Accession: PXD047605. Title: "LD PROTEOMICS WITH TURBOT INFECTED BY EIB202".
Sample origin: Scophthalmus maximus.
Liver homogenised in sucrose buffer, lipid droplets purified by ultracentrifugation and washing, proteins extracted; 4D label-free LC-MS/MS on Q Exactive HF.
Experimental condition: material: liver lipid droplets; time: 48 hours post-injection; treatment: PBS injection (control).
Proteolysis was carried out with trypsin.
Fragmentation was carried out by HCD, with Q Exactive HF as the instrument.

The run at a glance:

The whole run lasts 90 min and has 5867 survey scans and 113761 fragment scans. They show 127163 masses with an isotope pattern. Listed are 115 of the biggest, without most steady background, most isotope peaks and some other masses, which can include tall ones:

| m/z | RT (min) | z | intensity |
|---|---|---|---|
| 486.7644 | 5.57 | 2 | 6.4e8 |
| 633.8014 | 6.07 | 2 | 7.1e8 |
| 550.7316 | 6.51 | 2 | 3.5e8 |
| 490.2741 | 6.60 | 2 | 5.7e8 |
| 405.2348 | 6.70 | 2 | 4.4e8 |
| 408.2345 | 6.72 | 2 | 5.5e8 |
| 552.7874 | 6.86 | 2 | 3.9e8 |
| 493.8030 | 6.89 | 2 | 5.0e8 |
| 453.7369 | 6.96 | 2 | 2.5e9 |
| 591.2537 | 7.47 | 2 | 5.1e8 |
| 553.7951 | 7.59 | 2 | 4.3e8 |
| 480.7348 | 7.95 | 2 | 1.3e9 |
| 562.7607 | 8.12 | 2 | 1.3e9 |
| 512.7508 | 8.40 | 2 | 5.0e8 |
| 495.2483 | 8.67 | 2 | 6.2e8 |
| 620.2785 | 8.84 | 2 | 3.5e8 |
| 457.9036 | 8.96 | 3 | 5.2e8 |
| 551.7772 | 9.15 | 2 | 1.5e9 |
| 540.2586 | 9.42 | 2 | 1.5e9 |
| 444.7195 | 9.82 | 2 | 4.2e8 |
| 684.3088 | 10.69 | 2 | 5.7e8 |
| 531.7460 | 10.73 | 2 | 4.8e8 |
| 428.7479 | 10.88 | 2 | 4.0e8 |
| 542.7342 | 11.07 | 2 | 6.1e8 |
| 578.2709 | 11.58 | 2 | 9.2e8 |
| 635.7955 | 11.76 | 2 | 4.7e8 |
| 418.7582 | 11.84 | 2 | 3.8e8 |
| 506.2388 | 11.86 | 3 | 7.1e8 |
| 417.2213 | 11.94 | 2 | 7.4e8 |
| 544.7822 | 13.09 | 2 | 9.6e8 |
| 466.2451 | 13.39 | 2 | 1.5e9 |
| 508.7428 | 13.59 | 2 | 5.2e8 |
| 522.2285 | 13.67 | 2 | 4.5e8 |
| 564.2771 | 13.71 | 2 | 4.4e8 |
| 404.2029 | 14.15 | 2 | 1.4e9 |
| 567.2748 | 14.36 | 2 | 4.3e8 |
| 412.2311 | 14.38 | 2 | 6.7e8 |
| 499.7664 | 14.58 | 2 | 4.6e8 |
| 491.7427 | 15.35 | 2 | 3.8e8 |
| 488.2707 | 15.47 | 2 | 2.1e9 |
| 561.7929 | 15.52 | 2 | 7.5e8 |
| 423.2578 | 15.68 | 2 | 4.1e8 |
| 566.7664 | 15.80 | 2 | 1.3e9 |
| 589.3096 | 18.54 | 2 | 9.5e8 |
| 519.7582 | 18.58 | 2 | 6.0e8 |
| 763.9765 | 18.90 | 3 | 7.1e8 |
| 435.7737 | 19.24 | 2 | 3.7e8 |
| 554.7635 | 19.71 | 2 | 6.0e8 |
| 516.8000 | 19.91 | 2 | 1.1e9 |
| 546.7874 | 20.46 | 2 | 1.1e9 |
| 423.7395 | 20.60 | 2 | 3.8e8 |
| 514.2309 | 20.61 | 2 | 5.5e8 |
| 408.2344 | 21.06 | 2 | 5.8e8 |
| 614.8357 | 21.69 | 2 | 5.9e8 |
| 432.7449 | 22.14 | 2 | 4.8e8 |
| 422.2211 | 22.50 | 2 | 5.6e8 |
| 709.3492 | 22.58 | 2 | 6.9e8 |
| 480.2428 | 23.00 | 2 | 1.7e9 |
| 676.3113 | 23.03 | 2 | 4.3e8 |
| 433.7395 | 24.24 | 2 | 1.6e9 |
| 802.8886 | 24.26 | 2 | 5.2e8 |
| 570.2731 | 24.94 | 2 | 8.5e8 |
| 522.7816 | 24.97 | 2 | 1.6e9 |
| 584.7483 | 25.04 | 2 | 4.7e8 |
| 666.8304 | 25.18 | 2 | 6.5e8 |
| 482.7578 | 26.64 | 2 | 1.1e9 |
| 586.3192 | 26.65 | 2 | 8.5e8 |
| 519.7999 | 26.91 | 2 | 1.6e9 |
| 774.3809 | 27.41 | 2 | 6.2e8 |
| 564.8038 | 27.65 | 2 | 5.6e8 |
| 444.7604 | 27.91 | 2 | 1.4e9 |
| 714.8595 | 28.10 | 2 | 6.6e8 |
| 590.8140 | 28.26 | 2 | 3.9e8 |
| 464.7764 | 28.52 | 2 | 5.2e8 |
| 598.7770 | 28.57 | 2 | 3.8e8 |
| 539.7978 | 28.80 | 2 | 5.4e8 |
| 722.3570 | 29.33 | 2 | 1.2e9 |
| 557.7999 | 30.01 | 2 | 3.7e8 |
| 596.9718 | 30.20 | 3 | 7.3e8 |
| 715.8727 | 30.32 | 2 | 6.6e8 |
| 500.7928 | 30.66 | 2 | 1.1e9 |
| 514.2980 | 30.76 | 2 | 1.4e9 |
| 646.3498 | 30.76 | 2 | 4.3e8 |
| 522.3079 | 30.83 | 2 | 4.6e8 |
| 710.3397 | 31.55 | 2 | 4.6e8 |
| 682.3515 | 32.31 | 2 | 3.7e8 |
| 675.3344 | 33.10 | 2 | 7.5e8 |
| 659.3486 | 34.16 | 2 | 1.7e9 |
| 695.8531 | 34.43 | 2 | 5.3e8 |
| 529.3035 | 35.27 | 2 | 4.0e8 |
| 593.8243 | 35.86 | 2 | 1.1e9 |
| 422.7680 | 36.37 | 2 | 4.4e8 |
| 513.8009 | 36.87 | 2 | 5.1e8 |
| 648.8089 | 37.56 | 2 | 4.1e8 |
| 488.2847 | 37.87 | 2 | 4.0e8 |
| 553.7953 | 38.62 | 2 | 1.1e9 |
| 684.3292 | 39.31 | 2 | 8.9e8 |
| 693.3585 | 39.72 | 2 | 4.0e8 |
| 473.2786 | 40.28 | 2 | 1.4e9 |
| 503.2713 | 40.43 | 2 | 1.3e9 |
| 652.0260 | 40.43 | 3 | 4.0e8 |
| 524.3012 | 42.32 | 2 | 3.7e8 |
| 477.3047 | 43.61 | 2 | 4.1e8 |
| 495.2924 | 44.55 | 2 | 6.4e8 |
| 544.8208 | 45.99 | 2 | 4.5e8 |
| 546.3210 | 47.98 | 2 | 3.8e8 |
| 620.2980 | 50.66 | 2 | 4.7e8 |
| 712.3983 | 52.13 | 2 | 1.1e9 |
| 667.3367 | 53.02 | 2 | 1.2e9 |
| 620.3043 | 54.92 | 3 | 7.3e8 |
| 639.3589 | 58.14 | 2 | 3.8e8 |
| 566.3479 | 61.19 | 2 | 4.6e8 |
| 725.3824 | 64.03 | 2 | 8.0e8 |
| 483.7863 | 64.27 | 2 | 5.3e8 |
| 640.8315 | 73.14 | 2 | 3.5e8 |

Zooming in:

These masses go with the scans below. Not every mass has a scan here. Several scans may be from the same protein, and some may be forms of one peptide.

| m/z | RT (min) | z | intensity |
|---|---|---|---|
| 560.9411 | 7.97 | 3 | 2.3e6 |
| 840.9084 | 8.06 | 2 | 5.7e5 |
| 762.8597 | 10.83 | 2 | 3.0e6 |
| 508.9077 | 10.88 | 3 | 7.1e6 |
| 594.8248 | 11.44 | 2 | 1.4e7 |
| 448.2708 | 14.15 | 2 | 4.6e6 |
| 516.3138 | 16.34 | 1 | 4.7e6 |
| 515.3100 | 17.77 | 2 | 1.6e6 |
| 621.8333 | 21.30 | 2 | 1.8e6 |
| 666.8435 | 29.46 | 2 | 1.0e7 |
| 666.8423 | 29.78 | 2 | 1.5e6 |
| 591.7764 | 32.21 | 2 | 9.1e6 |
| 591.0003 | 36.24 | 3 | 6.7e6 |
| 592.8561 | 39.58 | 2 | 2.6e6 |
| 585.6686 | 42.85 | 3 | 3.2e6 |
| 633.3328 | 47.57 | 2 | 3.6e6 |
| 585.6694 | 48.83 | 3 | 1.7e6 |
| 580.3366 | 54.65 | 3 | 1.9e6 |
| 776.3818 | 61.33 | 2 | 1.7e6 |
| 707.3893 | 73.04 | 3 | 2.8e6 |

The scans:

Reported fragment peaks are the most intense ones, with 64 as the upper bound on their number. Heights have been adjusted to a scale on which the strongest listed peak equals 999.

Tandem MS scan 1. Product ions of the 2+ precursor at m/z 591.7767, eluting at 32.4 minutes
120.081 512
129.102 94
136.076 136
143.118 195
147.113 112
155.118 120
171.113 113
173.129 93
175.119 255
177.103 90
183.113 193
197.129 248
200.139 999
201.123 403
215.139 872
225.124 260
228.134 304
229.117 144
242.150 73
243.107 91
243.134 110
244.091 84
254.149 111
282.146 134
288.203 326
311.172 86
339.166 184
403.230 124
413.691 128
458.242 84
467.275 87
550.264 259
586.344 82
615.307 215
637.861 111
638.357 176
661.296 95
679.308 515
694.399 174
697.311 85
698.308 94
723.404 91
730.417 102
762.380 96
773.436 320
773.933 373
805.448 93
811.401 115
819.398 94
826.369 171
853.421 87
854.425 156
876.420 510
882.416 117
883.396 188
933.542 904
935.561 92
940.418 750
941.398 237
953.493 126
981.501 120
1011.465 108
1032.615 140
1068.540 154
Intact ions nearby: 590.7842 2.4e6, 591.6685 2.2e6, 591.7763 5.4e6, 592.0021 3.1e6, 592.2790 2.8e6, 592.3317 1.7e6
Explained peaks:
175.119 y1+ +R
288.203 y2+ +L
403.230 y3+ +D
550.264 y4+ +M(ox)
679.308 y5+ +E
826.369 y6+ +F
413.691 y6++
883.396 y7+ +G
940.418 y8+ +G
243.134 b2+ +EL
615.307 y5-CH4SO+
661.296 y5-H2O+
762.380 y6-CH4SO+
819.398 y7-CH4SO+
876.420 y8-CH4SO+
225.124 b2-H2O+
282.146 b3-H2O+
339.166 b4-H2O+
215.139 a2+
120.081 immonium F
Suggested sequence: ELGGFEM(ox)DLR
ID confidence: near certain
Probable co-eluting peptide: NLSAINQVPLHRPWK (3+), giving y1+ 147.113, b2+ 228.134, y4+ 586.344, y5+ 723.404, y7+ 933.542, y8+ 1032.615

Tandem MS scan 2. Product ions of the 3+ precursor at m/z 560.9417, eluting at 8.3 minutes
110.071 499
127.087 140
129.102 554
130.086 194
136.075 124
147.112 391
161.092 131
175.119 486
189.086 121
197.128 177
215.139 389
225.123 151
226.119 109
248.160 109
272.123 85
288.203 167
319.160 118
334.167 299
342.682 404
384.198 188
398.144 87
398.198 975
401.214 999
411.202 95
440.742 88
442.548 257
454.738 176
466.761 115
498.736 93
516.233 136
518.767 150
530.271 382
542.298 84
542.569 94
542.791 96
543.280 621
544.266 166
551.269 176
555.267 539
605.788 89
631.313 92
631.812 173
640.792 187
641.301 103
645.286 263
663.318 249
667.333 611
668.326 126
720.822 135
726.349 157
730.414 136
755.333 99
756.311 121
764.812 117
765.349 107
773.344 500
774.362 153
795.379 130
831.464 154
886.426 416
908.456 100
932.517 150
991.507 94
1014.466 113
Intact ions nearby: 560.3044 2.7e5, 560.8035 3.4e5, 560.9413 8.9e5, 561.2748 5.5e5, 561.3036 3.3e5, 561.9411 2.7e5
Explained peaks:
175.119 y1+ +R
401.214 y3+ +PE
516.233 y4+ +D
645.286 y5+ +E
773.344 y6+ +Q
886.426 y7+ +L
1014.466 y8+ +Q
530.271 b4+
667.333 b5+ +H
334.167 b5++
795.379 b6+ +Q
398.198 b6++
908.456 b7+ +L
454.738 b7++
518.767 b8++ +Q
640.792 b10++ +ED
755.333 y6-H2O+
756.311 y6-NH3+
498.736 y8-H2O++
384.198 b3-NH3+
555.267 precursor-NH3+++
110.071 immonium H
Suggested sequence: RFPEHQLQEDPER
ID confidence: near certain

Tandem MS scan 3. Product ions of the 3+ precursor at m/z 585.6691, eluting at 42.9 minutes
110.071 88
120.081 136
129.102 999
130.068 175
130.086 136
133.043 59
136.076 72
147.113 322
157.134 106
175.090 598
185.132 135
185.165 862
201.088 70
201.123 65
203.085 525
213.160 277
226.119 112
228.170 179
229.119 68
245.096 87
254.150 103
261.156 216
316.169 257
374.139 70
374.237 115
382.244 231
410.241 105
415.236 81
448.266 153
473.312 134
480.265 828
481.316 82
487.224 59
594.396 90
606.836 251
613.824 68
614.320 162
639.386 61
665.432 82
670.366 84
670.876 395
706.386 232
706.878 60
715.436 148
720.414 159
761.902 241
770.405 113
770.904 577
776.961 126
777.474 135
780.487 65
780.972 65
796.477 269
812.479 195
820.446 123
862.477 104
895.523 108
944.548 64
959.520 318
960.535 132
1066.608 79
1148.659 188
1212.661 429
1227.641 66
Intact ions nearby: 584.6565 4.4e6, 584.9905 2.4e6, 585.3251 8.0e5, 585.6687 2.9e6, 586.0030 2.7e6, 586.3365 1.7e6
Explained peaks:
147.113 y1+ +K
261.156 y2+ +N
374.237 y3+ +L
473.312 y4+ +V
715.436 y6+ +EI
862.477 y7+ +M(ox)
959.520 y8+ +P
480.265 y8++
1212.661 y11+ +PGV
606.836 y11++
670.876 y12++ +K
720.414 y13++ +V
776.961 y14++ +I
812.479 y15++ +A
203.085 b2+ +MA
316.169 b3+ +I
415.236 b4+ +V
796.477 b8+
129.102 y1-H2O+
130.086 y1-NH3+
895.523 y8-CH4SO+
448.266 y8-CH4SO++
175.090 a2+
185.165 internal IV-CO
213.160 internal IV
228.170 internal VK
245.096 internal PM(ox)
254.150 internal PGV
374.139 internal PM(ox)E
382.244 internal VKPG
487.224 internal PM(ox)EI
Suggested sequence: MAIVKPGVPM(ox)EIVLNK
ID confidence: near certain

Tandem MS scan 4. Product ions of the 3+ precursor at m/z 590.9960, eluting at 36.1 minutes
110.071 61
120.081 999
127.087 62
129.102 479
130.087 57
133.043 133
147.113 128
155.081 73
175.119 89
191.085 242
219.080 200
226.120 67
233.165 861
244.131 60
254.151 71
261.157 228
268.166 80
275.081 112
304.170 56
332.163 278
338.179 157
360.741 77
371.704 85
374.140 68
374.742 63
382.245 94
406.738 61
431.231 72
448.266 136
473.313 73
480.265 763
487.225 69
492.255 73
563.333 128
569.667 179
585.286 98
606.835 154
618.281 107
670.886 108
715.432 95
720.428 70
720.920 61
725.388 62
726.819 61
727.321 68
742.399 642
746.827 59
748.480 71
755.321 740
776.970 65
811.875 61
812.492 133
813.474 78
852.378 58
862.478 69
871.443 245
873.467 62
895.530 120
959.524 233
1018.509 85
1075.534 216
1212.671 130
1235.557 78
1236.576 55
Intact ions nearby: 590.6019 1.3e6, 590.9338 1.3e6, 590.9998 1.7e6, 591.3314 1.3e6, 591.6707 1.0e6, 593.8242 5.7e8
Relative to scan 3, the neutral mass is about 15.98 Da heavier. Recurring here: that scan's y8+, y8++, y11+, y11++, y12++, y13++, y14++ and y15++.
Explained peaks:
147.113 y1+ +K
261.157 y2+ +N
473.313 y4+ +VL
715.432 y6+ +EI
862.478 y7+ +M(ox)
959.524 y8+ +P
480.265 y8++
1212.671 y11+ +PGV
606.835 y11++
670.886 y12++ +K
720.428 y13++ +V
776.970 y14++ +I
812.492 y15++ +A
219.080 b2+ +M(ox)A
332.163 b3+ +I
431.231 b4+ +V
406.738 b8++
129.102 y1-H2O+
130.087 y1-NH3+
244.131 y2-NH3+
895.530 y8-CH4SO+
448.266 y8-CH4SO++
155.081 b2-CH4SO+
268.166 b3-CH4SO+
191.085 a2+
304.170 a3+
569.667 precursor-CH4SO+++
254.151 internal PGV
374.140 internal PM(ox)E
382.245 internal VKPG
487.225 internal PM(ox)EI
Suggested sequence: M(ox)AIVKPGVPM(ox)EIVLNK
ID confidence: very likely

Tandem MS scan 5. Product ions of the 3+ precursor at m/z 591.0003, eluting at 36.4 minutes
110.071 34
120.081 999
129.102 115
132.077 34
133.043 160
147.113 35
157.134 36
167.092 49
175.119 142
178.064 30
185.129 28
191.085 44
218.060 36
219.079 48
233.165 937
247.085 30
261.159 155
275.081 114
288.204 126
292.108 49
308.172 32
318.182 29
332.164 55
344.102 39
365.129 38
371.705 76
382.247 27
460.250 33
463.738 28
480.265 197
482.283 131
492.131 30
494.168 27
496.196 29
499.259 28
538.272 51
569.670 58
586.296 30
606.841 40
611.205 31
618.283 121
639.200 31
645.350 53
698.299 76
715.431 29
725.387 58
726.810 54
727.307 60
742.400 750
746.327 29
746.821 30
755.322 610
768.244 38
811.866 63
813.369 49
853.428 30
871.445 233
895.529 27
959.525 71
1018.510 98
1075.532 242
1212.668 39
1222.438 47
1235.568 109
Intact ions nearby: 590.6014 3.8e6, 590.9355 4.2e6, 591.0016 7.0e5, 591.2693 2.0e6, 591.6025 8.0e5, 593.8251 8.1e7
Same precursor as scan 4 and at about the same time. Recurring here: that scan's b3+, y1+, y2+, y6+, y8+, y8++, y11+ and y11++.
Explained peaks:
147.113 y1+ +K
261.159 y2+ +N
715.431 y6+
959.525 y8+ +PM(ox)
480.265 y8++
1212.668 y11+ +PGV
606.841 y11++
219.079 b2+ +M(ox)A
332.164 b3+ +I
129.102 y1-H2O+
895.529 y8-CH4SO+
191.085 a2+
569.670 precursor-CH4SO+++
Suggested sequence: M(ox)AIVKPGVPM(ox)EIVLNK
ID confidence: very likely

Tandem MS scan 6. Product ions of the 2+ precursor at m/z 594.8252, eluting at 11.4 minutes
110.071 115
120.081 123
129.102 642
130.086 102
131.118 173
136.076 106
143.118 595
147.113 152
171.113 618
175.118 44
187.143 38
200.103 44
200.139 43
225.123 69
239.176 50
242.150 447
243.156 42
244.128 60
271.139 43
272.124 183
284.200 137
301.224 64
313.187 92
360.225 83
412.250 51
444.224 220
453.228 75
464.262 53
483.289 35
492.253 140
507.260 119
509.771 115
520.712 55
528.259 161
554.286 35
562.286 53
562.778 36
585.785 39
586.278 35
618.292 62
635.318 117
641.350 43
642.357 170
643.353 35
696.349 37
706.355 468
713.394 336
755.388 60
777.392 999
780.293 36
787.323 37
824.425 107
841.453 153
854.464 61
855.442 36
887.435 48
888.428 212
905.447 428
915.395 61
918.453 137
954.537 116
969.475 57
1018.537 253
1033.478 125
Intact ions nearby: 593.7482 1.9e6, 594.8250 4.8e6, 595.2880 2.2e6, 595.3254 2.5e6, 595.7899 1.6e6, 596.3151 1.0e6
Explained peaks:
147.113 y1+ +K
360.225 y4+ +GGV
507.260 y5+ +M(ox)
635.318 y6+ +Q
706.355 y7+ +A
777.392 y8+ +A
905.447 y9+ +Q
453.228 y9++
1018.537 y10+ +L
509.771 y10++
171.113 b2+ +AV
284.200 b3+ +L
483.289 b5+ +QA
129.102 y1-H2O+
130.086 y1-NH3+
618.292 y6-NH3+
642.357 y7-CH4SO+
713.394 y8-CH4SO+
841.453 y9-CH4SO+
888.428 y9-NH3+
954.537 y10-CH4SO+
143.118 a2+
200.103 internal QA
242.150 internal LQ
271.139 internal QAA
313.187 internal LQA
Suggested sequence: AVLQAAQM(ox)GGVK
ID confidence: near certain

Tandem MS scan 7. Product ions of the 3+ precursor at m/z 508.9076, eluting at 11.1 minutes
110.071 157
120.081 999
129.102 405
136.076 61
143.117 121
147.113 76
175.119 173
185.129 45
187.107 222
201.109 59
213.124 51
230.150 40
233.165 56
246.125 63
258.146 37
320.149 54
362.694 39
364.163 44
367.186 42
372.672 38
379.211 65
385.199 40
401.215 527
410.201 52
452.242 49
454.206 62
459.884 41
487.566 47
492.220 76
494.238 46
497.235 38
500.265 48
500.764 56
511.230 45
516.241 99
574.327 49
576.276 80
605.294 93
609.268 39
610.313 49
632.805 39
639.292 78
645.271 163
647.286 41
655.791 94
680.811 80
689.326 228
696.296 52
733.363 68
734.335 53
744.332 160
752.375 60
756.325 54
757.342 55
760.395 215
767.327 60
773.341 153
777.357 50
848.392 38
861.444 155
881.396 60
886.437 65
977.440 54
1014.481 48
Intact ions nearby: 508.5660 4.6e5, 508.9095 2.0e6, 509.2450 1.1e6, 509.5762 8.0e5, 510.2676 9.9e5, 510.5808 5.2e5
Against scan 2, the neutral mass is about 156.10 Da lighter. Recurring here: that scan's y1+, y3+, y4+, y6+, y7+ and y8+. Moved by the same mass, divided by the ion's charge: scan 2's b5+ to 511.230 (b4+ here), b6+ to 639.292 (b5+ here), b6++ to 320.149 (b5++ here).
Explained peaks:
175.119 y1+ +R
401.215 y3+ +PE
201.109 y3++
516.241 y4+ +D
773.341 y6+ +QE
886.437 y7+ +L
1014.481 y8+ +Q
576.276 y9++ +H
689.326 y11++ +PE
459.884 y11+++
511.230 b4+
639.292 b5+ +Q
320.149 b5++
752.375 b6+ +L
756.325 y6-NH3+
680.811 y11-NH3++
364.163 internal PEH
379.211 internal HQL
492.220 internal PEHQ
733.363 internal PEHQLQ
110.071 immonium H
120.081 immonium F
Suggested sequence: FPEHQLQEDPER
ID confidence: near certain

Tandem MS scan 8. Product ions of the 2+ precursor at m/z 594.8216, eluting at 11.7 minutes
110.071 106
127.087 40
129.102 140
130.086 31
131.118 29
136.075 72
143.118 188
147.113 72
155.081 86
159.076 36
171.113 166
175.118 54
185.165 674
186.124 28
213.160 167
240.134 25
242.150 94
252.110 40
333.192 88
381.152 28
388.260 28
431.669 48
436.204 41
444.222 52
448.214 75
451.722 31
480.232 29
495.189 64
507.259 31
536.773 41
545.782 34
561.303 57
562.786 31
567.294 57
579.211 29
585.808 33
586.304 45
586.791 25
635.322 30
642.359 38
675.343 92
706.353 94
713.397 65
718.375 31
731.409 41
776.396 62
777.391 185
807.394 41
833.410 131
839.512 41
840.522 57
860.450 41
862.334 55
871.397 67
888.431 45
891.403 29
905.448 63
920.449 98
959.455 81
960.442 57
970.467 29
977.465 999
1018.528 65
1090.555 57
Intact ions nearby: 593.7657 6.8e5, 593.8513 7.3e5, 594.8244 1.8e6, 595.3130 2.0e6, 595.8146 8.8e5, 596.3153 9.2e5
Same precursor as scan 6 and at about the same time. The peaks in common include scan 6's b2+, y1+, y5+, y6+, y7+, y8+, y9+ and y10+.
Explained peaks:
147.113 y1+ +K
507.259 y5+
635.322 y6+ +Q
706.353 y7+ +A
777.391 y8+ +A
905.448 y9+ +Q
1018.528 y10+ +L
171.113 b2+ +AV
129.102 y1-H2O+
130.086 y1-NH3+
642.359 y7-CH4SO+
713.397 y8-CH4SO+
888.431 y9-NH3+
143.118 a2+
586.304 precursor-NH3++
Suggested sequence: AVLQAAQM(ox)GGVK
ID confidence: near certain

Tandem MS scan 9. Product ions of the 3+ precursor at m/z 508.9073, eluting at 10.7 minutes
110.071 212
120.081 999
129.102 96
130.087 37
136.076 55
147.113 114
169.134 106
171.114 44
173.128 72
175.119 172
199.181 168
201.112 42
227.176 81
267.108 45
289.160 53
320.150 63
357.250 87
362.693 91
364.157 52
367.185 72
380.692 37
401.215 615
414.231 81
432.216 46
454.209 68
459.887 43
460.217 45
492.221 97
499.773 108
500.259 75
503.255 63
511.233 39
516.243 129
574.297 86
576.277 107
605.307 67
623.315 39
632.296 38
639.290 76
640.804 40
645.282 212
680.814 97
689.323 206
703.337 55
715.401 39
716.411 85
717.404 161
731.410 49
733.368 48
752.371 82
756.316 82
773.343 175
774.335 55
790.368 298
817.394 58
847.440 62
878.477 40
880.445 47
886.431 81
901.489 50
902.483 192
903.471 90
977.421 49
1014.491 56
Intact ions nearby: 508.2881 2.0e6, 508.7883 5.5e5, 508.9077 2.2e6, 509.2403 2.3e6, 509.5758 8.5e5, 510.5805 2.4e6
Same precursor as scan 7 and at about the same time. Recurring here: scan 7's y3++, y4+, y6+, y7+, y8+, y9++, y11++ and y11+++.
Explained peaks:
175.119 y1+ +R
401.215 y3+ +PE
201.112 y3++
516.243 y4+ +D
645.282 y5+ +E
773.343 y6+ +Q
886.431 y7+ +L
1014.491 y8+ +Q
576.277 y9++ +H
640.804 y10++ +E
689.323 y11++ +P
459.887 y11+++
511.233 b4+
639.290 b5+ +Q
320.150 b5++
752.371 b6+ +L
880.445 b7+ +Q
756.316 y6-NH3+
632.296 y10-NH3++
680.814 y11-NH3++
267.108 internal EH
492.221 internal PEHQ
605.307 internal PEHQL
733.368 internal PEHQLQ
110.071 immonium H
120.081 immonium F
460.217 y11+++ 13C
Suggested sequence: FPEHQLQEDPER
ID confidence: near certain

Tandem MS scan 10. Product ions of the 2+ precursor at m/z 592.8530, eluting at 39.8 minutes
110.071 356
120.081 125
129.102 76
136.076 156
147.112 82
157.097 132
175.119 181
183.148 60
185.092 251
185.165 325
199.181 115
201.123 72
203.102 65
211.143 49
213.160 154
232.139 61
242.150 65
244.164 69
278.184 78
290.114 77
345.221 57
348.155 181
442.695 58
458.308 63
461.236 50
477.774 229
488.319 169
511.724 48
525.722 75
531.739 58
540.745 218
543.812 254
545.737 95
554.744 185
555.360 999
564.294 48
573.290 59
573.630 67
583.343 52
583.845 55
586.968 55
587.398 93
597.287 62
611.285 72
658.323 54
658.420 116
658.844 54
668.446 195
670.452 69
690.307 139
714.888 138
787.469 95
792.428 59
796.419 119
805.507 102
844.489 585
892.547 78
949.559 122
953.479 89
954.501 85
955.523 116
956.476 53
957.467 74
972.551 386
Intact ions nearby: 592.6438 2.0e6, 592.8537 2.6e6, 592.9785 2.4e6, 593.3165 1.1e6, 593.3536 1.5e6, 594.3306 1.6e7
Explained peaks:
175.119 y1+ +R
488.319 y4+ +SLL
658.420 y6+ +AV
787.469 y7+ +E
844.489 y8+ +G
972.551 y9+ +Q
213.160 b2+ +VL
955.523 y9-NH3+
477.774 y9-H2O++
185.165 a2+
583.845 precursor-H2O++
Suggested sequence: VLQGEAVSLLR
ID confidence: near certain

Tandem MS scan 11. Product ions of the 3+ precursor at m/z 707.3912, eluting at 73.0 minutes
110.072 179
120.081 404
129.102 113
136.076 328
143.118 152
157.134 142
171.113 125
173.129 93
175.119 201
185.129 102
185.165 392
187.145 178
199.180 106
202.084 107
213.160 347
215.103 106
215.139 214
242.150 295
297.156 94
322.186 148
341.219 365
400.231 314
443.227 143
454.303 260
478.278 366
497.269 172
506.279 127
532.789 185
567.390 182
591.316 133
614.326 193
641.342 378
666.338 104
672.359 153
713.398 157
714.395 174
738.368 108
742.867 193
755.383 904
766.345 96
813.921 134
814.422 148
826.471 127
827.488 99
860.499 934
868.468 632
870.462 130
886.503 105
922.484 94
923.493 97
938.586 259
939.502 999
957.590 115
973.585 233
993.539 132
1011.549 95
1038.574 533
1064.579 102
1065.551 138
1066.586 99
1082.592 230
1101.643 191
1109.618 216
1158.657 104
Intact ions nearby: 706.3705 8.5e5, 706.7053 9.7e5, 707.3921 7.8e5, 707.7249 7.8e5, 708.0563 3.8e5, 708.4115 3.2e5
Explained peaks:
175.119 y1+ +R
322.186 y2+ +F
478.278 y4+ +GV
641.342 y5+ +Y
755.383 y6+ +N
868.468 y7+ +L
939.502 y8+ +A
1038.574 y9+ +V
1109.618 y10+ +A
213.160 b2+ +VL
341.219 b3+ +Q
454.303 b4+ +L
567.390 b5+ +I
1011.549 b9+
1082.592 b10+ +A
922.484 y8-NH3+
993.539 b9-H2O+
1064.579 b10-H2O+
1065.551 b10-NH3+
185.165 a2+
143.118 internal AV-CO
157.134 internal AL-CO
171.113 internal AV
185.129 internal AL
242.150 internal LQ
120.081 immonium F
136.076 immonium Y
923.493 y8-NH3+ 13C
Suggested sequence: VLQLINDNTAVALNYGVFR
ID confidence: near certain

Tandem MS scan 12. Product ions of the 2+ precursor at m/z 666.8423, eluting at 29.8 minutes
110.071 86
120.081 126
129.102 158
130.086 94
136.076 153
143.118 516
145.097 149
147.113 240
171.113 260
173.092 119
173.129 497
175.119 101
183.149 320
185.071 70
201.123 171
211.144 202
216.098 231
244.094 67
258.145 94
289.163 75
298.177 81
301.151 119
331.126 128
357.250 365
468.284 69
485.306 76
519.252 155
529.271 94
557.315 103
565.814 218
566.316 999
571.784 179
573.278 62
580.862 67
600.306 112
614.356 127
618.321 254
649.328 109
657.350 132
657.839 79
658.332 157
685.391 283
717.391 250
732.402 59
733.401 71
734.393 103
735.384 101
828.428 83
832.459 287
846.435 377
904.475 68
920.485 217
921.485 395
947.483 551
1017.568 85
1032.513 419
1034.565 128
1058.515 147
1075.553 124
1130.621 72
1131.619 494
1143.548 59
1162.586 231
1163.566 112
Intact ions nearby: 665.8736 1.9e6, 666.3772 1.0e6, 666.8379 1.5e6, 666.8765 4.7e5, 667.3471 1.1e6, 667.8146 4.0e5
Explained peaks:
147.113 y1+ +K
357.250 y3+ +PI
485.306 y4+ +Q
614.356 y5+ +E
685.391 y6+ +A
832.459 y7+ +F
947.483 y8+ +D
1075.553 y9+ +Q
1162.586 y10+ +S
171.113 b2+ +GL
258.145 b3+ +S
129.102 y1-H2O+
130.086 y1-NH3+
468.284 y4-NH3+
1058.515 y9-NH3+
529.271 y9-H2O++
573.278 y10-NH3++
143.118 a2+
657.839 precursor-H2O++
658.332 precursor-NH3++
331.126 internal SQD
120.081 immonium F
Suggested sequence: GLSQDFAEQPIK
ID confidence: near certain
Probable co-eluting peptide: TAQWEVVTENR (2+), giving b2+ 173.092, y1+ 175.119, y2+ 289.163, b3+ 301.151, y4+ 519.252, y5+ 618.321, y6+ 717.391, y7+ 846.435, y8+ 1032.513

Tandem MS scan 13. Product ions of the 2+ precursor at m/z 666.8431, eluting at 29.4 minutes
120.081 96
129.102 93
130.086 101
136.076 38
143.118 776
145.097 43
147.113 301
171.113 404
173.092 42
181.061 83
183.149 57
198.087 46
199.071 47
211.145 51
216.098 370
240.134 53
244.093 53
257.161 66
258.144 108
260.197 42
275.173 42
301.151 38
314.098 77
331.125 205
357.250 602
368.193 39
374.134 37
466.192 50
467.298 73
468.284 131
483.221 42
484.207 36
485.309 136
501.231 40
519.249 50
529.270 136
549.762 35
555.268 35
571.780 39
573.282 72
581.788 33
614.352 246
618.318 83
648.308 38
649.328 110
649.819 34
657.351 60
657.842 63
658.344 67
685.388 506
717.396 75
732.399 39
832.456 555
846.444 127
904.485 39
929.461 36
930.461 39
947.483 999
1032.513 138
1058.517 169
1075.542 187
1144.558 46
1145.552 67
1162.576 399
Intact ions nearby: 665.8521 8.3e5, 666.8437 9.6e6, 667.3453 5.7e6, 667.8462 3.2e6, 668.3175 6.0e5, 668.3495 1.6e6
Same precursor as scan 12 and at about the same time. The peaks in common include scan 12's y3+, y4+, y5+, y6+, y7+, y8+, y9+ and y10+.
Explained peaks:
147.113 y1+ +K
260.197 y2+ +I
357.250 y3+ +P
485.309 y4+ +Q
614.352 y5+ +E
685.388 y6+ +A
832.456 y7+ +F
947.483 y8+ +D
1075.542 y9+ +Q
1162.576 y10+ +S
581.788 y10++
171.113 b2+ +GL
258.144 b3+ +S
501.231 b5+ +QD
129.102 y1-H2O+
130.086 y1-NH3+
467.298 y4-H2O+
468.284 y4-NH3+
930.461 y8-NH3+
1058.517 y9-NH3+
529.270 y9-H2O++
1144.558 y10-H2O+
1145.552 y10-NH3+
573.282 y10-NH3++
240.134 b3-H2O+
368.193 b4-H2O+
483.221 b5-H2O+
484.207 b5-NH3+
143.118 a2+
657.842 precursor-H2O++
183.149 internal PI-CO
198.087 internal SQ-H2O
211.145 internal PI
216.098 internal SQ
244.093 internal QD
331.125 internal SQD
120.081 immonium F
658.344 precursor-H2O++ 13C
Suggested sequence: GLSQDFAEQPIK
ID confidence: near certain
Probable co-eluting peptide: TAQWEVVTENR (2+), giving b2+ 173.092, b3+ 301.151, y4+ 519.249, y5+ 618.318, y8+ 1032.513

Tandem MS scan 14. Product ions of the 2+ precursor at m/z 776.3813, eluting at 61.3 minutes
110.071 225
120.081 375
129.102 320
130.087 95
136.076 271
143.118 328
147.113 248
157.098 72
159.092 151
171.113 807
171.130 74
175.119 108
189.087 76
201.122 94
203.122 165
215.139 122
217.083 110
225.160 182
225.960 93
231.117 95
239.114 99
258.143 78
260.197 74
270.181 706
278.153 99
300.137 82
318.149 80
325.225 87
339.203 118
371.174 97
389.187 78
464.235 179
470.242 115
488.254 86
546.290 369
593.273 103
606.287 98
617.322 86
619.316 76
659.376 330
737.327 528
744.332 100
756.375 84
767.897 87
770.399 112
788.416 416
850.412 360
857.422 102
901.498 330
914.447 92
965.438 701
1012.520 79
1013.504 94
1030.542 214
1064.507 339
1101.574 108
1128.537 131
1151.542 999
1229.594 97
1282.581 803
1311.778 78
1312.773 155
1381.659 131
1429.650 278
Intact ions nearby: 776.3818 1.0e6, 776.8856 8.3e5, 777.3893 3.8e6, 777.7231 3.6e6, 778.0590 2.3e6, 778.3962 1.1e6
Explained peaks:
147.113 y1+ +K
278.153 y2+ +M
464.235 y3+ +W
593.273 y4+ +E
737.327 y6+ +GS
850.412 y7+ +L
965.438 y8+ +D
1064.507 y9+ +V
1151.542 y10+ +S
1282.581 y11+ +M
1381.659 y12+ +V
171.113 b2+ +VA
270.181 b3+ +V
488.254 b5+ +MS
129.102 y1-H2O+
130.087 y1-NH3+
470.242 b5-H2O+
143.118 a2+
189.087 internal SE-CO
203.122 internal VM-CO
217.083 internal SE
231.117 internal VM
258.143 internal LGS
300.137 internal VMS-H2O
318.149 internal VMS
389.187 internal AVMS
159.092 immonium W
Suggested sequence: VAVMSVDLGSEWMK
ID confidence: near certain

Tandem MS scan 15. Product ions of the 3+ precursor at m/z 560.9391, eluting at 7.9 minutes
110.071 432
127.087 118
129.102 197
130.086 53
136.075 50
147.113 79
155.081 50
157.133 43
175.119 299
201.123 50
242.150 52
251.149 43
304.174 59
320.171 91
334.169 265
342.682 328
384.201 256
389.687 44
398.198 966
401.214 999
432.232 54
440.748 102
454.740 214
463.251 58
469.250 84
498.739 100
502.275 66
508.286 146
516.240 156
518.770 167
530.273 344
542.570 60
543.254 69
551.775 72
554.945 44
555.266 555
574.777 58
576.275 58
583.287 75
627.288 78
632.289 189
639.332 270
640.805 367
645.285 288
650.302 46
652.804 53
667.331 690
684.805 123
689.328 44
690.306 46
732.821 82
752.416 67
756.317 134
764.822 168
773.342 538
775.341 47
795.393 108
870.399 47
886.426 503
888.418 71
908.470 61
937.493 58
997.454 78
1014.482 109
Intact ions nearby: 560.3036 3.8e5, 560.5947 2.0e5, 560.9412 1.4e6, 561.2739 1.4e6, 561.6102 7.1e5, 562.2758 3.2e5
The same precursor as scan 2 and at about the same time. Recurring here: that scan's b10++, y1+, y3+, y4+, y5+, y6+, y7+ and y8+.
Explained peaks:
175.119 y1+ +R
401.214 y3+ +PE
516.240 y4+ +D
645.285 y5+ +E
773.342 y6+ +Q
886.426 y7+ +L
1014.482 y8+ +Q
576.275 y9++ +H
304.174 b2+ +RF
530.273 b4+ +PE
667.331 b5+ +H
334.169 b5++
795.393 b6+ +Q
398.198 b6++
908.470 b7+ +L
454.740 b7++
518.770 b8++ +Q
583.287 b9++ +E
640.805 b10++ +D
689.328 b11++ +P
756.317 y6-NH3+
997.454 y8-NH3+
498.739 y8-H2O++
384.201 b3-NH3+
650.302 b5-NH3+
389.687 b6-NH3++
574.777 b9-NH3++
632.289 b10-NH3++
502.275 a4+
555.266 precursor-NH3+++
110.071 immonium H
Suggested sequence: RFPEHQLQEDPER
ID confidence: near certain
Probable co-eluting peptide: ALGQIGGHGGVR (2+), giving b3+ 242.150, y7+ 639.332, y8+ 752.416, y10+ 937.493

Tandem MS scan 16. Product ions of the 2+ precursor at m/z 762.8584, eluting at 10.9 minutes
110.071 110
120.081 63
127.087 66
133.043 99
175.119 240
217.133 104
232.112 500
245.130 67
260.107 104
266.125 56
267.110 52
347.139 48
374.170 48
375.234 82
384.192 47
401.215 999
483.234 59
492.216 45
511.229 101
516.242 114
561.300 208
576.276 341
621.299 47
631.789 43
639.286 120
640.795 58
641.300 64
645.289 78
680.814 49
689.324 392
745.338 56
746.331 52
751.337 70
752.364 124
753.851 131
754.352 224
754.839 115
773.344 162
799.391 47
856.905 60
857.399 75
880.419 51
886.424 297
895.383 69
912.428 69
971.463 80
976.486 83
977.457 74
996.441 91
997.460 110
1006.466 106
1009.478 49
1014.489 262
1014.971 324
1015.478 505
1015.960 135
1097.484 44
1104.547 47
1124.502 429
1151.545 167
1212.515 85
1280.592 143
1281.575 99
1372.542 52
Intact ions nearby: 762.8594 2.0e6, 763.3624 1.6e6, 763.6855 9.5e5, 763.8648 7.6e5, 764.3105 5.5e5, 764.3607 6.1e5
Same neutral mass as scan 7, at another charge and at about the same time. The peaks in common include scan 7's y1+, y3+, y4+, y6+, y7+, y8+, y9++ and y11++.
Explained peaks:
175.119 y1+ +R
401.215 y3+ +PE
516.242 y4+ +D
645.289 y5+ +E
773.344 y6+ +Q
886.424 y7+ +L
1014.489 y8+ +Q
1151.545 y9+ +H
576.276 y9++
1280.592 y10+ +E
640.795 y10++
689.324 y11++ +P
245.130 b2+ +FP
374.170 b3+ +E
511.229 b4+ +H
639.286 b5+ +Q
752.364 b6+ +L
880.419 b7+ +Q
1009.478 b8+ +E
1124.502 b9+ +D
384.192 y3-NH3+
997.460 y8-NH3+
631.789 y10-H2O++
680.814 y11-NH3++
217.133 a2+
483.234 a4+
753.851 precursor-H2O++
754.352 precursor-NH3++
266.125 internal HQ
267.110 internal EH
110.071 immonium H
120.081 immonium F
641.300 y10++ 13C
Suggested sequence: FPEHQLQEDPER
ID confidence: near certain

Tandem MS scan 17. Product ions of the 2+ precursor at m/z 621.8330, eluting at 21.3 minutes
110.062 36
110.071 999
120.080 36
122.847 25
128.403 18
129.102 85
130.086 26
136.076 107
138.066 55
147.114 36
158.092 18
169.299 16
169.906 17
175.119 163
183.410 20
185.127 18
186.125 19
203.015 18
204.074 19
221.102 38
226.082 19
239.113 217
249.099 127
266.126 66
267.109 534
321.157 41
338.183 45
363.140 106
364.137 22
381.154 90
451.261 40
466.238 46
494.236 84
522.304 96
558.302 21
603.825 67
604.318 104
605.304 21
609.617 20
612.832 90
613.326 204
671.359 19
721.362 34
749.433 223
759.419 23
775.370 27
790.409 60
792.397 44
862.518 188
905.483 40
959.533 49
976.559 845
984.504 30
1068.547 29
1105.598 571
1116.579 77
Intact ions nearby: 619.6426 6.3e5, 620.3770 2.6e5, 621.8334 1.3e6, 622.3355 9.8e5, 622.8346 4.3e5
Explained peaks:
175.119 y1+ +R
338.183 y2+ +Y
522.304 y4+ +AL
749.433 y6+ +QV
862.518 y7+ +L
976.559 y8+ +N
1105.598 y9+ +E
267.109 b2+ +HE
381.154 b3+ +N
494.236 b4+ +L
721.362 b6+ +QV
792.397 b7+ +A
905.483 b8+ +L
1068.547 b9+ +Y
158.092 y1-NH3+
321.157 y2-NH3+
959.533 y8-NH3+
249.099 b2-H2O+
363.140 b3-H2O+
775.370 b7-NH3+
239.113 a2+
466.238 a4+
612.832 precursor-H2O++
613.326 precursor-NH3++
185.127 internal AL
110.071 immonium H
136.076 immonium Y
Suggested sequence: HENLQVALYR
ID confidence: near certain

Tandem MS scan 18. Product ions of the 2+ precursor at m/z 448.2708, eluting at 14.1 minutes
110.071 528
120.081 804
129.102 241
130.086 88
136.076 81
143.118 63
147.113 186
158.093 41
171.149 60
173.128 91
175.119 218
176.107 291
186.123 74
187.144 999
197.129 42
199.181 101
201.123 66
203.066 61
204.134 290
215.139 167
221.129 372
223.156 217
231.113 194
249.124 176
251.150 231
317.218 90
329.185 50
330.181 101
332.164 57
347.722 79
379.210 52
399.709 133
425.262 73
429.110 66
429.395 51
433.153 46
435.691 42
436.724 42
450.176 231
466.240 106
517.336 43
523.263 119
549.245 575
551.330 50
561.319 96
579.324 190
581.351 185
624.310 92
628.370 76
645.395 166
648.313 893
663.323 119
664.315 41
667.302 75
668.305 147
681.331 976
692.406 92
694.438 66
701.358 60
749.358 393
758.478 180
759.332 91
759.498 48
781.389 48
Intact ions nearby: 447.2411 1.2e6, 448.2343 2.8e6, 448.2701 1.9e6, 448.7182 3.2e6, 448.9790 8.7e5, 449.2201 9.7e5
Explained peaks:
147.113 y1+ +K
204.134 y2+ +G
317.218 y3+ +L
517.336 y5+ +SL
645.395 y6+ +Q
758.478 y7+ +L
251.150 b2+ +HL
379.210 b3+ +Q
466.240 b4+ +S
579.324 b5+ +L
692.406 b6+ +L
129.102 y1-H2O+
130.086 y1-NH3+
186.123 y2-H2O+
628.370 y6-NH3+
561.319 b5-H2O+
223.156 a2+
551.330 a5+
329.185 internal LQS
110.071 immonium H
Suggested sequence: HLQSLLGK
ID confidence: near certain

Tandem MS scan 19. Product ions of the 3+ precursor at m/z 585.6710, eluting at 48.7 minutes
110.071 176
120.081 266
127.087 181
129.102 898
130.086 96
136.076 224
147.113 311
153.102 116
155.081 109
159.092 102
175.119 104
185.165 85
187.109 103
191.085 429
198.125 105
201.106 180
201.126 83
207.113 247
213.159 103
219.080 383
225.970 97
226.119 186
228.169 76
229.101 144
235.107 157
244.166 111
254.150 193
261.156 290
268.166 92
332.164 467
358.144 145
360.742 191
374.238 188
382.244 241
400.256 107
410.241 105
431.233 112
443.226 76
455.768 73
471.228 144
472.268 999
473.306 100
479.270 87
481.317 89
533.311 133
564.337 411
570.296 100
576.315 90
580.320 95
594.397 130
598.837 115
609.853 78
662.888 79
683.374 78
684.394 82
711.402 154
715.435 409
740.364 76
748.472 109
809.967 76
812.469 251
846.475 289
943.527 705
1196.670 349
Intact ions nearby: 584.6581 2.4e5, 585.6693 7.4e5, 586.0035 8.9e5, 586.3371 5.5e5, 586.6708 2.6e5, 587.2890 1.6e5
The same precursor as scan 3, but 6 min later. A modification may sit on another residue here, which would move the fragments between the two sites. Recurring here: scan 3's y1+, y2+, y3+, y4+ and y6+.
Explained peaks:
147.113 y1+ +K
261.156 y2+ +N
374.238 y3+ +L
473.306 y4+ +V
715.435 y6+ +EI
846.475 y7+ +M
943.527 y8+ +P
472.268 y8++
1196.670 y11+ +PGV
598.837 y11++
662.888 y12++ +K
219.080 b2+ +M(ox)A
332.164 b3+ +I
431.233 b4+ +V
812.469 b8+
129.102 y1-H2O+
130.086 y1-NH3+
155.081 b2-CH4SO+
268.166 b3-CH4SO+
748.472 b8-CH4SO+
191.085 a2+
564.337 precursor-CH4SO+++
185.165 internal IV-CO
201.106 internal PM-CO
213.159 internal IV
228.169 internal VK
229.101 internal PM
254.150 internal PGV
358.144 internal PME
382.244 internal VKPG
471.228 internal PMEI
570.296 internal PMEIV
Suggested sequence: M(ox)AIVKPGVPMEIVLNK
ID confidence: near certain

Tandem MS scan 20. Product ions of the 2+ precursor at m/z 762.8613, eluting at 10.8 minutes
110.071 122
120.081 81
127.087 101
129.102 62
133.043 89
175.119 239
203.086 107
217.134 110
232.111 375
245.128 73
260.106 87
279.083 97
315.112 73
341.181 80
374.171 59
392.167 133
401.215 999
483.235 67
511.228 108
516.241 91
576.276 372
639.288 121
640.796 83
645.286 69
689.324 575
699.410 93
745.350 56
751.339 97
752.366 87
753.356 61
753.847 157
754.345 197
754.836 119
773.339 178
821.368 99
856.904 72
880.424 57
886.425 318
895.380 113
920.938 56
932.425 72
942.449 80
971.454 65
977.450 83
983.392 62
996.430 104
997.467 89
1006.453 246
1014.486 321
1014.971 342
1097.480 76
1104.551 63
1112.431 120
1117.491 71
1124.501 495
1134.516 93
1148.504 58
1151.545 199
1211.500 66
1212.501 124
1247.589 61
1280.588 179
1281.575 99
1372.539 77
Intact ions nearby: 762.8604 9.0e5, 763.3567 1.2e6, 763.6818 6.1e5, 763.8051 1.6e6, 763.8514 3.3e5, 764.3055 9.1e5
The same precursor as scan 16 and at about the same time. The peaks in common include scan 16's y6+, y7+, y8+, y9+, y9++, y10+, y10++ and y11++.
Explained peaks:
175.119 y1+ +R
401.215 y3+ +PE
516.241 y4+ +D
645.286 y5+ +E
773.339 y6+ +Q
886.425 y7+ +L
1014.486 y8+ +Q
1151.545 y9+ +H
576.276 y9++
1280.588 y10+ +E
640.796 y10++
689.324 y11++ +P
245.128 b2+ +FP
374.171 b3+ +E
511.228 b4+ +H
639.288 b5+ +Q
752.366 b6+ +L
880.424 b7+ +Q
1124.501 b9+ +ED
997.467 y8-NH3+
1134.516 y9-NH3+
217.134 a2+
483.235 a4+
753.847 precursor-H2O++
754.345 precursor-NH3++
110.071 immonium H
120.081 immonium F
Suggested sequence: FPEHQLQEDPER
ID confidence: near certain
Probable co-eluting peptide: GPC(cam)DTTSDLEEM(ox)R (2+), giving b3+ 315.112, y7+ 895.380, y8+ 996.430, y9+ 1097.480, y10+ 1212.501, y11+ 1372.539

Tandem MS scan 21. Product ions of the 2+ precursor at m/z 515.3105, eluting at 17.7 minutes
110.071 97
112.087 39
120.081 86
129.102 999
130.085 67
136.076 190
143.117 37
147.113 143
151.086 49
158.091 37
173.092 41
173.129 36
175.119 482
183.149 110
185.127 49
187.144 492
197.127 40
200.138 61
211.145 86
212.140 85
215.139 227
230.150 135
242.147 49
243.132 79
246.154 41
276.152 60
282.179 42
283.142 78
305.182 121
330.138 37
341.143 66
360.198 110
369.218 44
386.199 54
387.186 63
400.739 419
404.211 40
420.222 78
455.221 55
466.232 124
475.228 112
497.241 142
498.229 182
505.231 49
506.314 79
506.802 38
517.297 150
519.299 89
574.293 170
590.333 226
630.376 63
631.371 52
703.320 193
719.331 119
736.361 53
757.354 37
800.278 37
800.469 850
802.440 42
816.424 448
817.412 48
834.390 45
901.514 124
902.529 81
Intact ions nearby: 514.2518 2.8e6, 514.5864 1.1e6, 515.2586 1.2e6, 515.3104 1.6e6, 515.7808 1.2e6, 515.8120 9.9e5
Explained peaks:
147.113 y1+ +K
519.299 y4+ +VC(cam)L
590.333 y5+ +A
800.469 y7+ +PI
400.739 y7++
901.514 y8+ +T
230.150 b2+ +KT
129.102 y1-H2O+
130.085 y1-NH3+
212.140 b2-H2O+
506.802 precursor-NH3++
282.179 internal PIA
Suggested sequence: KTPIAVC(cam)LK
ID confidence: near certain

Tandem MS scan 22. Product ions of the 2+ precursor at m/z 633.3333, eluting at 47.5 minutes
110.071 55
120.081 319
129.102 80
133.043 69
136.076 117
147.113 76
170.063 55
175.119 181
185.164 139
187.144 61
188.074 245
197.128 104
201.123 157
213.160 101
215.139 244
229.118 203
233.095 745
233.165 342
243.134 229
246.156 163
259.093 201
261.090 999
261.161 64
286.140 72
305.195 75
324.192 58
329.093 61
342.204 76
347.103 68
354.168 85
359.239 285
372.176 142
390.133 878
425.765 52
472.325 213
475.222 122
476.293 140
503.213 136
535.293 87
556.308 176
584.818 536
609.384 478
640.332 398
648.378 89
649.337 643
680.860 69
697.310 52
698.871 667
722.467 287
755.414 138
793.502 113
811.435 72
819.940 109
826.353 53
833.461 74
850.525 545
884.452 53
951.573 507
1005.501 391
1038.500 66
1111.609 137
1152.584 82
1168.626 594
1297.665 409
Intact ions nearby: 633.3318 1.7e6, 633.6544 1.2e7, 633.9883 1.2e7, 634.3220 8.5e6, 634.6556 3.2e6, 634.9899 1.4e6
Explained peaks:
147.113 y1+ +K
535.293 y5+
648.378 y6+ +L
833.461 y8+ +NA
1005.501 y10+ +GD
1152.584 y11+ +F
261.161 b2+ +LF
129.102 y1-H2O+
233.165 a2+
120.081 immonium F
Suggested sequence: LFGDNALAMSVK
ID confidence: very likely
Probable co-eluting peptide: MEEIVEGC(cam)TGALHILAR (3+), giving y1+ 175.119, y2+ 246.156, b2+ 261.090, y3+ 359.239, b3+ 390.133, y4+ 472.325, y5+ 609.384, y6+ 722.467, y8+ 850.525, y9+ 951.573, y10+ 1111.609, y11+ 1168.626

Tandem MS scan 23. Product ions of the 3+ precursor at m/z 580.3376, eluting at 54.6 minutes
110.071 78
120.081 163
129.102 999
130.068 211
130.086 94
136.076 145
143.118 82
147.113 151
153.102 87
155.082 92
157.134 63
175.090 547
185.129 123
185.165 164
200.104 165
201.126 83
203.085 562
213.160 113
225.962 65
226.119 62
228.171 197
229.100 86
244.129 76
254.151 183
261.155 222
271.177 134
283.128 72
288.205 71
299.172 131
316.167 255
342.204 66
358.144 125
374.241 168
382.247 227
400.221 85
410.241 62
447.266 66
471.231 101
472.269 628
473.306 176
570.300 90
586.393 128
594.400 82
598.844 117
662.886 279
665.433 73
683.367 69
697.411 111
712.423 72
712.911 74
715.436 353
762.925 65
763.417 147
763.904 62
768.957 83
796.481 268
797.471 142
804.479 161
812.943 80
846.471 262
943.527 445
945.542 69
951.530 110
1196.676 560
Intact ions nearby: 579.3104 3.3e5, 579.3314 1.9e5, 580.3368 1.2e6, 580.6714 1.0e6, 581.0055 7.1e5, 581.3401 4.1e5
Relative to scan 3, this peptide measures about 15.99 Da lighter. Shared peaks include scan 3's b2+, b3+, b8+, y1+, y2+, y3+, y4+ and y6+. Moved by the same mass, divided by the ion's charge: scan 3's y7+ to 846.471, y8+ to 943.527, y8++ to 472.269, y11+ to 1196.676, y11++ to 598.844.
Explained peaks:
147.113 y1+ +K
261.155 y2+ +N
374.241 y3+ +L
473.306 y4+ +V
586.393 y5+ +I
715.436 y6+ +E
846.471 y7+ +M
943.527 y8+ +P
472.269 y8++
1196.676 y11+ +PGV
598.844 y11++
662.886 y12++ +K
712.423 y13++ +V
768.957 y14++ +I
804.479 y15++ +A
203.085 b2+ +MA
316.167 b3+ +I
697.411 b7+
796.481 b8+ +V
447.266 b9++ +P
129.102 y1-H2O+
130.086 y1-NH3+
244.129 y2-NH3+
175.090 a2+
155.082 internal PG
157.134 internal AI-CO
185.129 internal AI
185.165 internal IV-CO
213.160 internal IV
228.171 internal VK
229.100 internal PM
254.151 internal PGV
342.204 internal EIV
358.144 internal PME
382.247 internal VKPG
471.231 internal PMEI
570.300 internal PMEIV
Suggested sequence: MAIVKPGVPMEIVLNK
ID confidence: near certain

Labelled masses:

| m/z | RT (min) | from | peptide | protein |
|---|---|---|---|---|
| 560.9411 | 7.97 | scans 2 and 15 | RFPEHQLQEDPER | Hypoxia up-regulated protein 1 (A0A6A4T6F6) |
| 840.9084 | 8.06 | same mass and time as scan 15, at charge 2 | RFPEHQLQEDPER | Hypoxia up-regulated protein 1 (A0A6A4T6F6) |
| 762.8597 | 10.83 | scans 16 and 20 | FPEHQLQEDPER | Hypoxia up-regulated protein 1 (A0A6A4T6F6) |
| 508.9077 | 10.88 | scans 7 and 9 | FPEHQLQEDPER | Hypoxia up-regulated protein 1 (A0A6A4T6F6) |
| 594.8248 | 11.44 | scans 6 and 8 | AVLQAAQM(ox)GGVK | Hypoxia up-regulated protein 1 (A0A6A4T6F6) |
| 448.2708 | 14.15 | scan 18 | HLQSLLGK | Hypoxia up-regulated protein 1 (A0A6A4T6F6) |
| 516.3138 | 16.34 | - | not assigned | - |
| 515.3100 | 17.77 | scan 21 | KTPIAVC(cam)LK | Hypoxia up-regulated protein 1 (A0A6A4T6F6) |
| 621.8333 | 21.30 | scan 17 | HENLQVALYR | Hypoxia up-regulated protein 1 (A0A6A4T6F6) |
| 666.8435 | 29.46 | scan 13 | GLSQDFAEQPIK | Hypoxia up-regulated protein 1 (A0A6A4T6F6) |
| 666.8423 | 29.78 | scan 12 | GLSQDFAEQPIK | Hypoxia up-regulated protein 1 (A0A6A4T6F6) |
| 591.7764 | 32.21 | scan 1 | ELGGFEM(ox)DLR | Hypoxia up-regulated protein 1 (A0A6A4T6F6) |
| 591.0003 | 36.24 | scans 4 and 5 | M(ox)AIVKPGVPM(ox)EIVLNK | Hypoxia up-regulated protein 1 (A0A6A4T6F6) |
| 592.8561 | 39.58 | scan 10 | VLQGEAVSLLR | Hypoxia up-regulated protein 1 (A0A6A4T6F6) |
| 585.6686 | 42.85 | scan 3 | MAIVKPGVPM(ox)EIVLNK | Hypoxia up-regulated protein 1 (A0A6A4T6F6) |
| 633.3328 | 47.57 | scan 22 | LFGDNALAMSVK | Hypoxia up-regulated protein 1 (A0A6A4T6F6) |
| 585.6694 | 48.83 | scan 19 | M(ox)AIVKPGVPMEIVLNK | Hypoxia up-regulated protein 1 (A0A6A4T6F6) |
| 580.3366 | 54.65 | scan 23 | MAIVKPGVPMEIVLNK | Hypoxia up-regulated protein 1 (A0A6A4T6F6) |
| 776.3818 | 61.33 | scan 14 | VAVMSVDLGSEWMK | Hypoxia up-regulated protein 1 (A0A6A4T6F6) |
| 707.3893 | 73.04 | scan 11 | VLQLINDNTAVALNYGVFR | Hypoxia up-regulated protein 1 (A0A6A4T6F6) |

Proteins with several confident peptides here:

- Scans 1, 2, 3, 4, 5, 6, 7, 8, 9, 10, 11, 12, 13, 14, 15, 16, 17, 18, 19, 20, 21, 22 and 23: 13 peptides of Hypoxia up-regulated protein 1 (F2P81_009228, A0A6A4T6F6). These scans cover residues 586-596, 919-948, 953-961, 966-977, 985-992, 994-1003, 1005-1017, 1045-1056, 1073-1103 and 1155-1164 of its 1876 residues.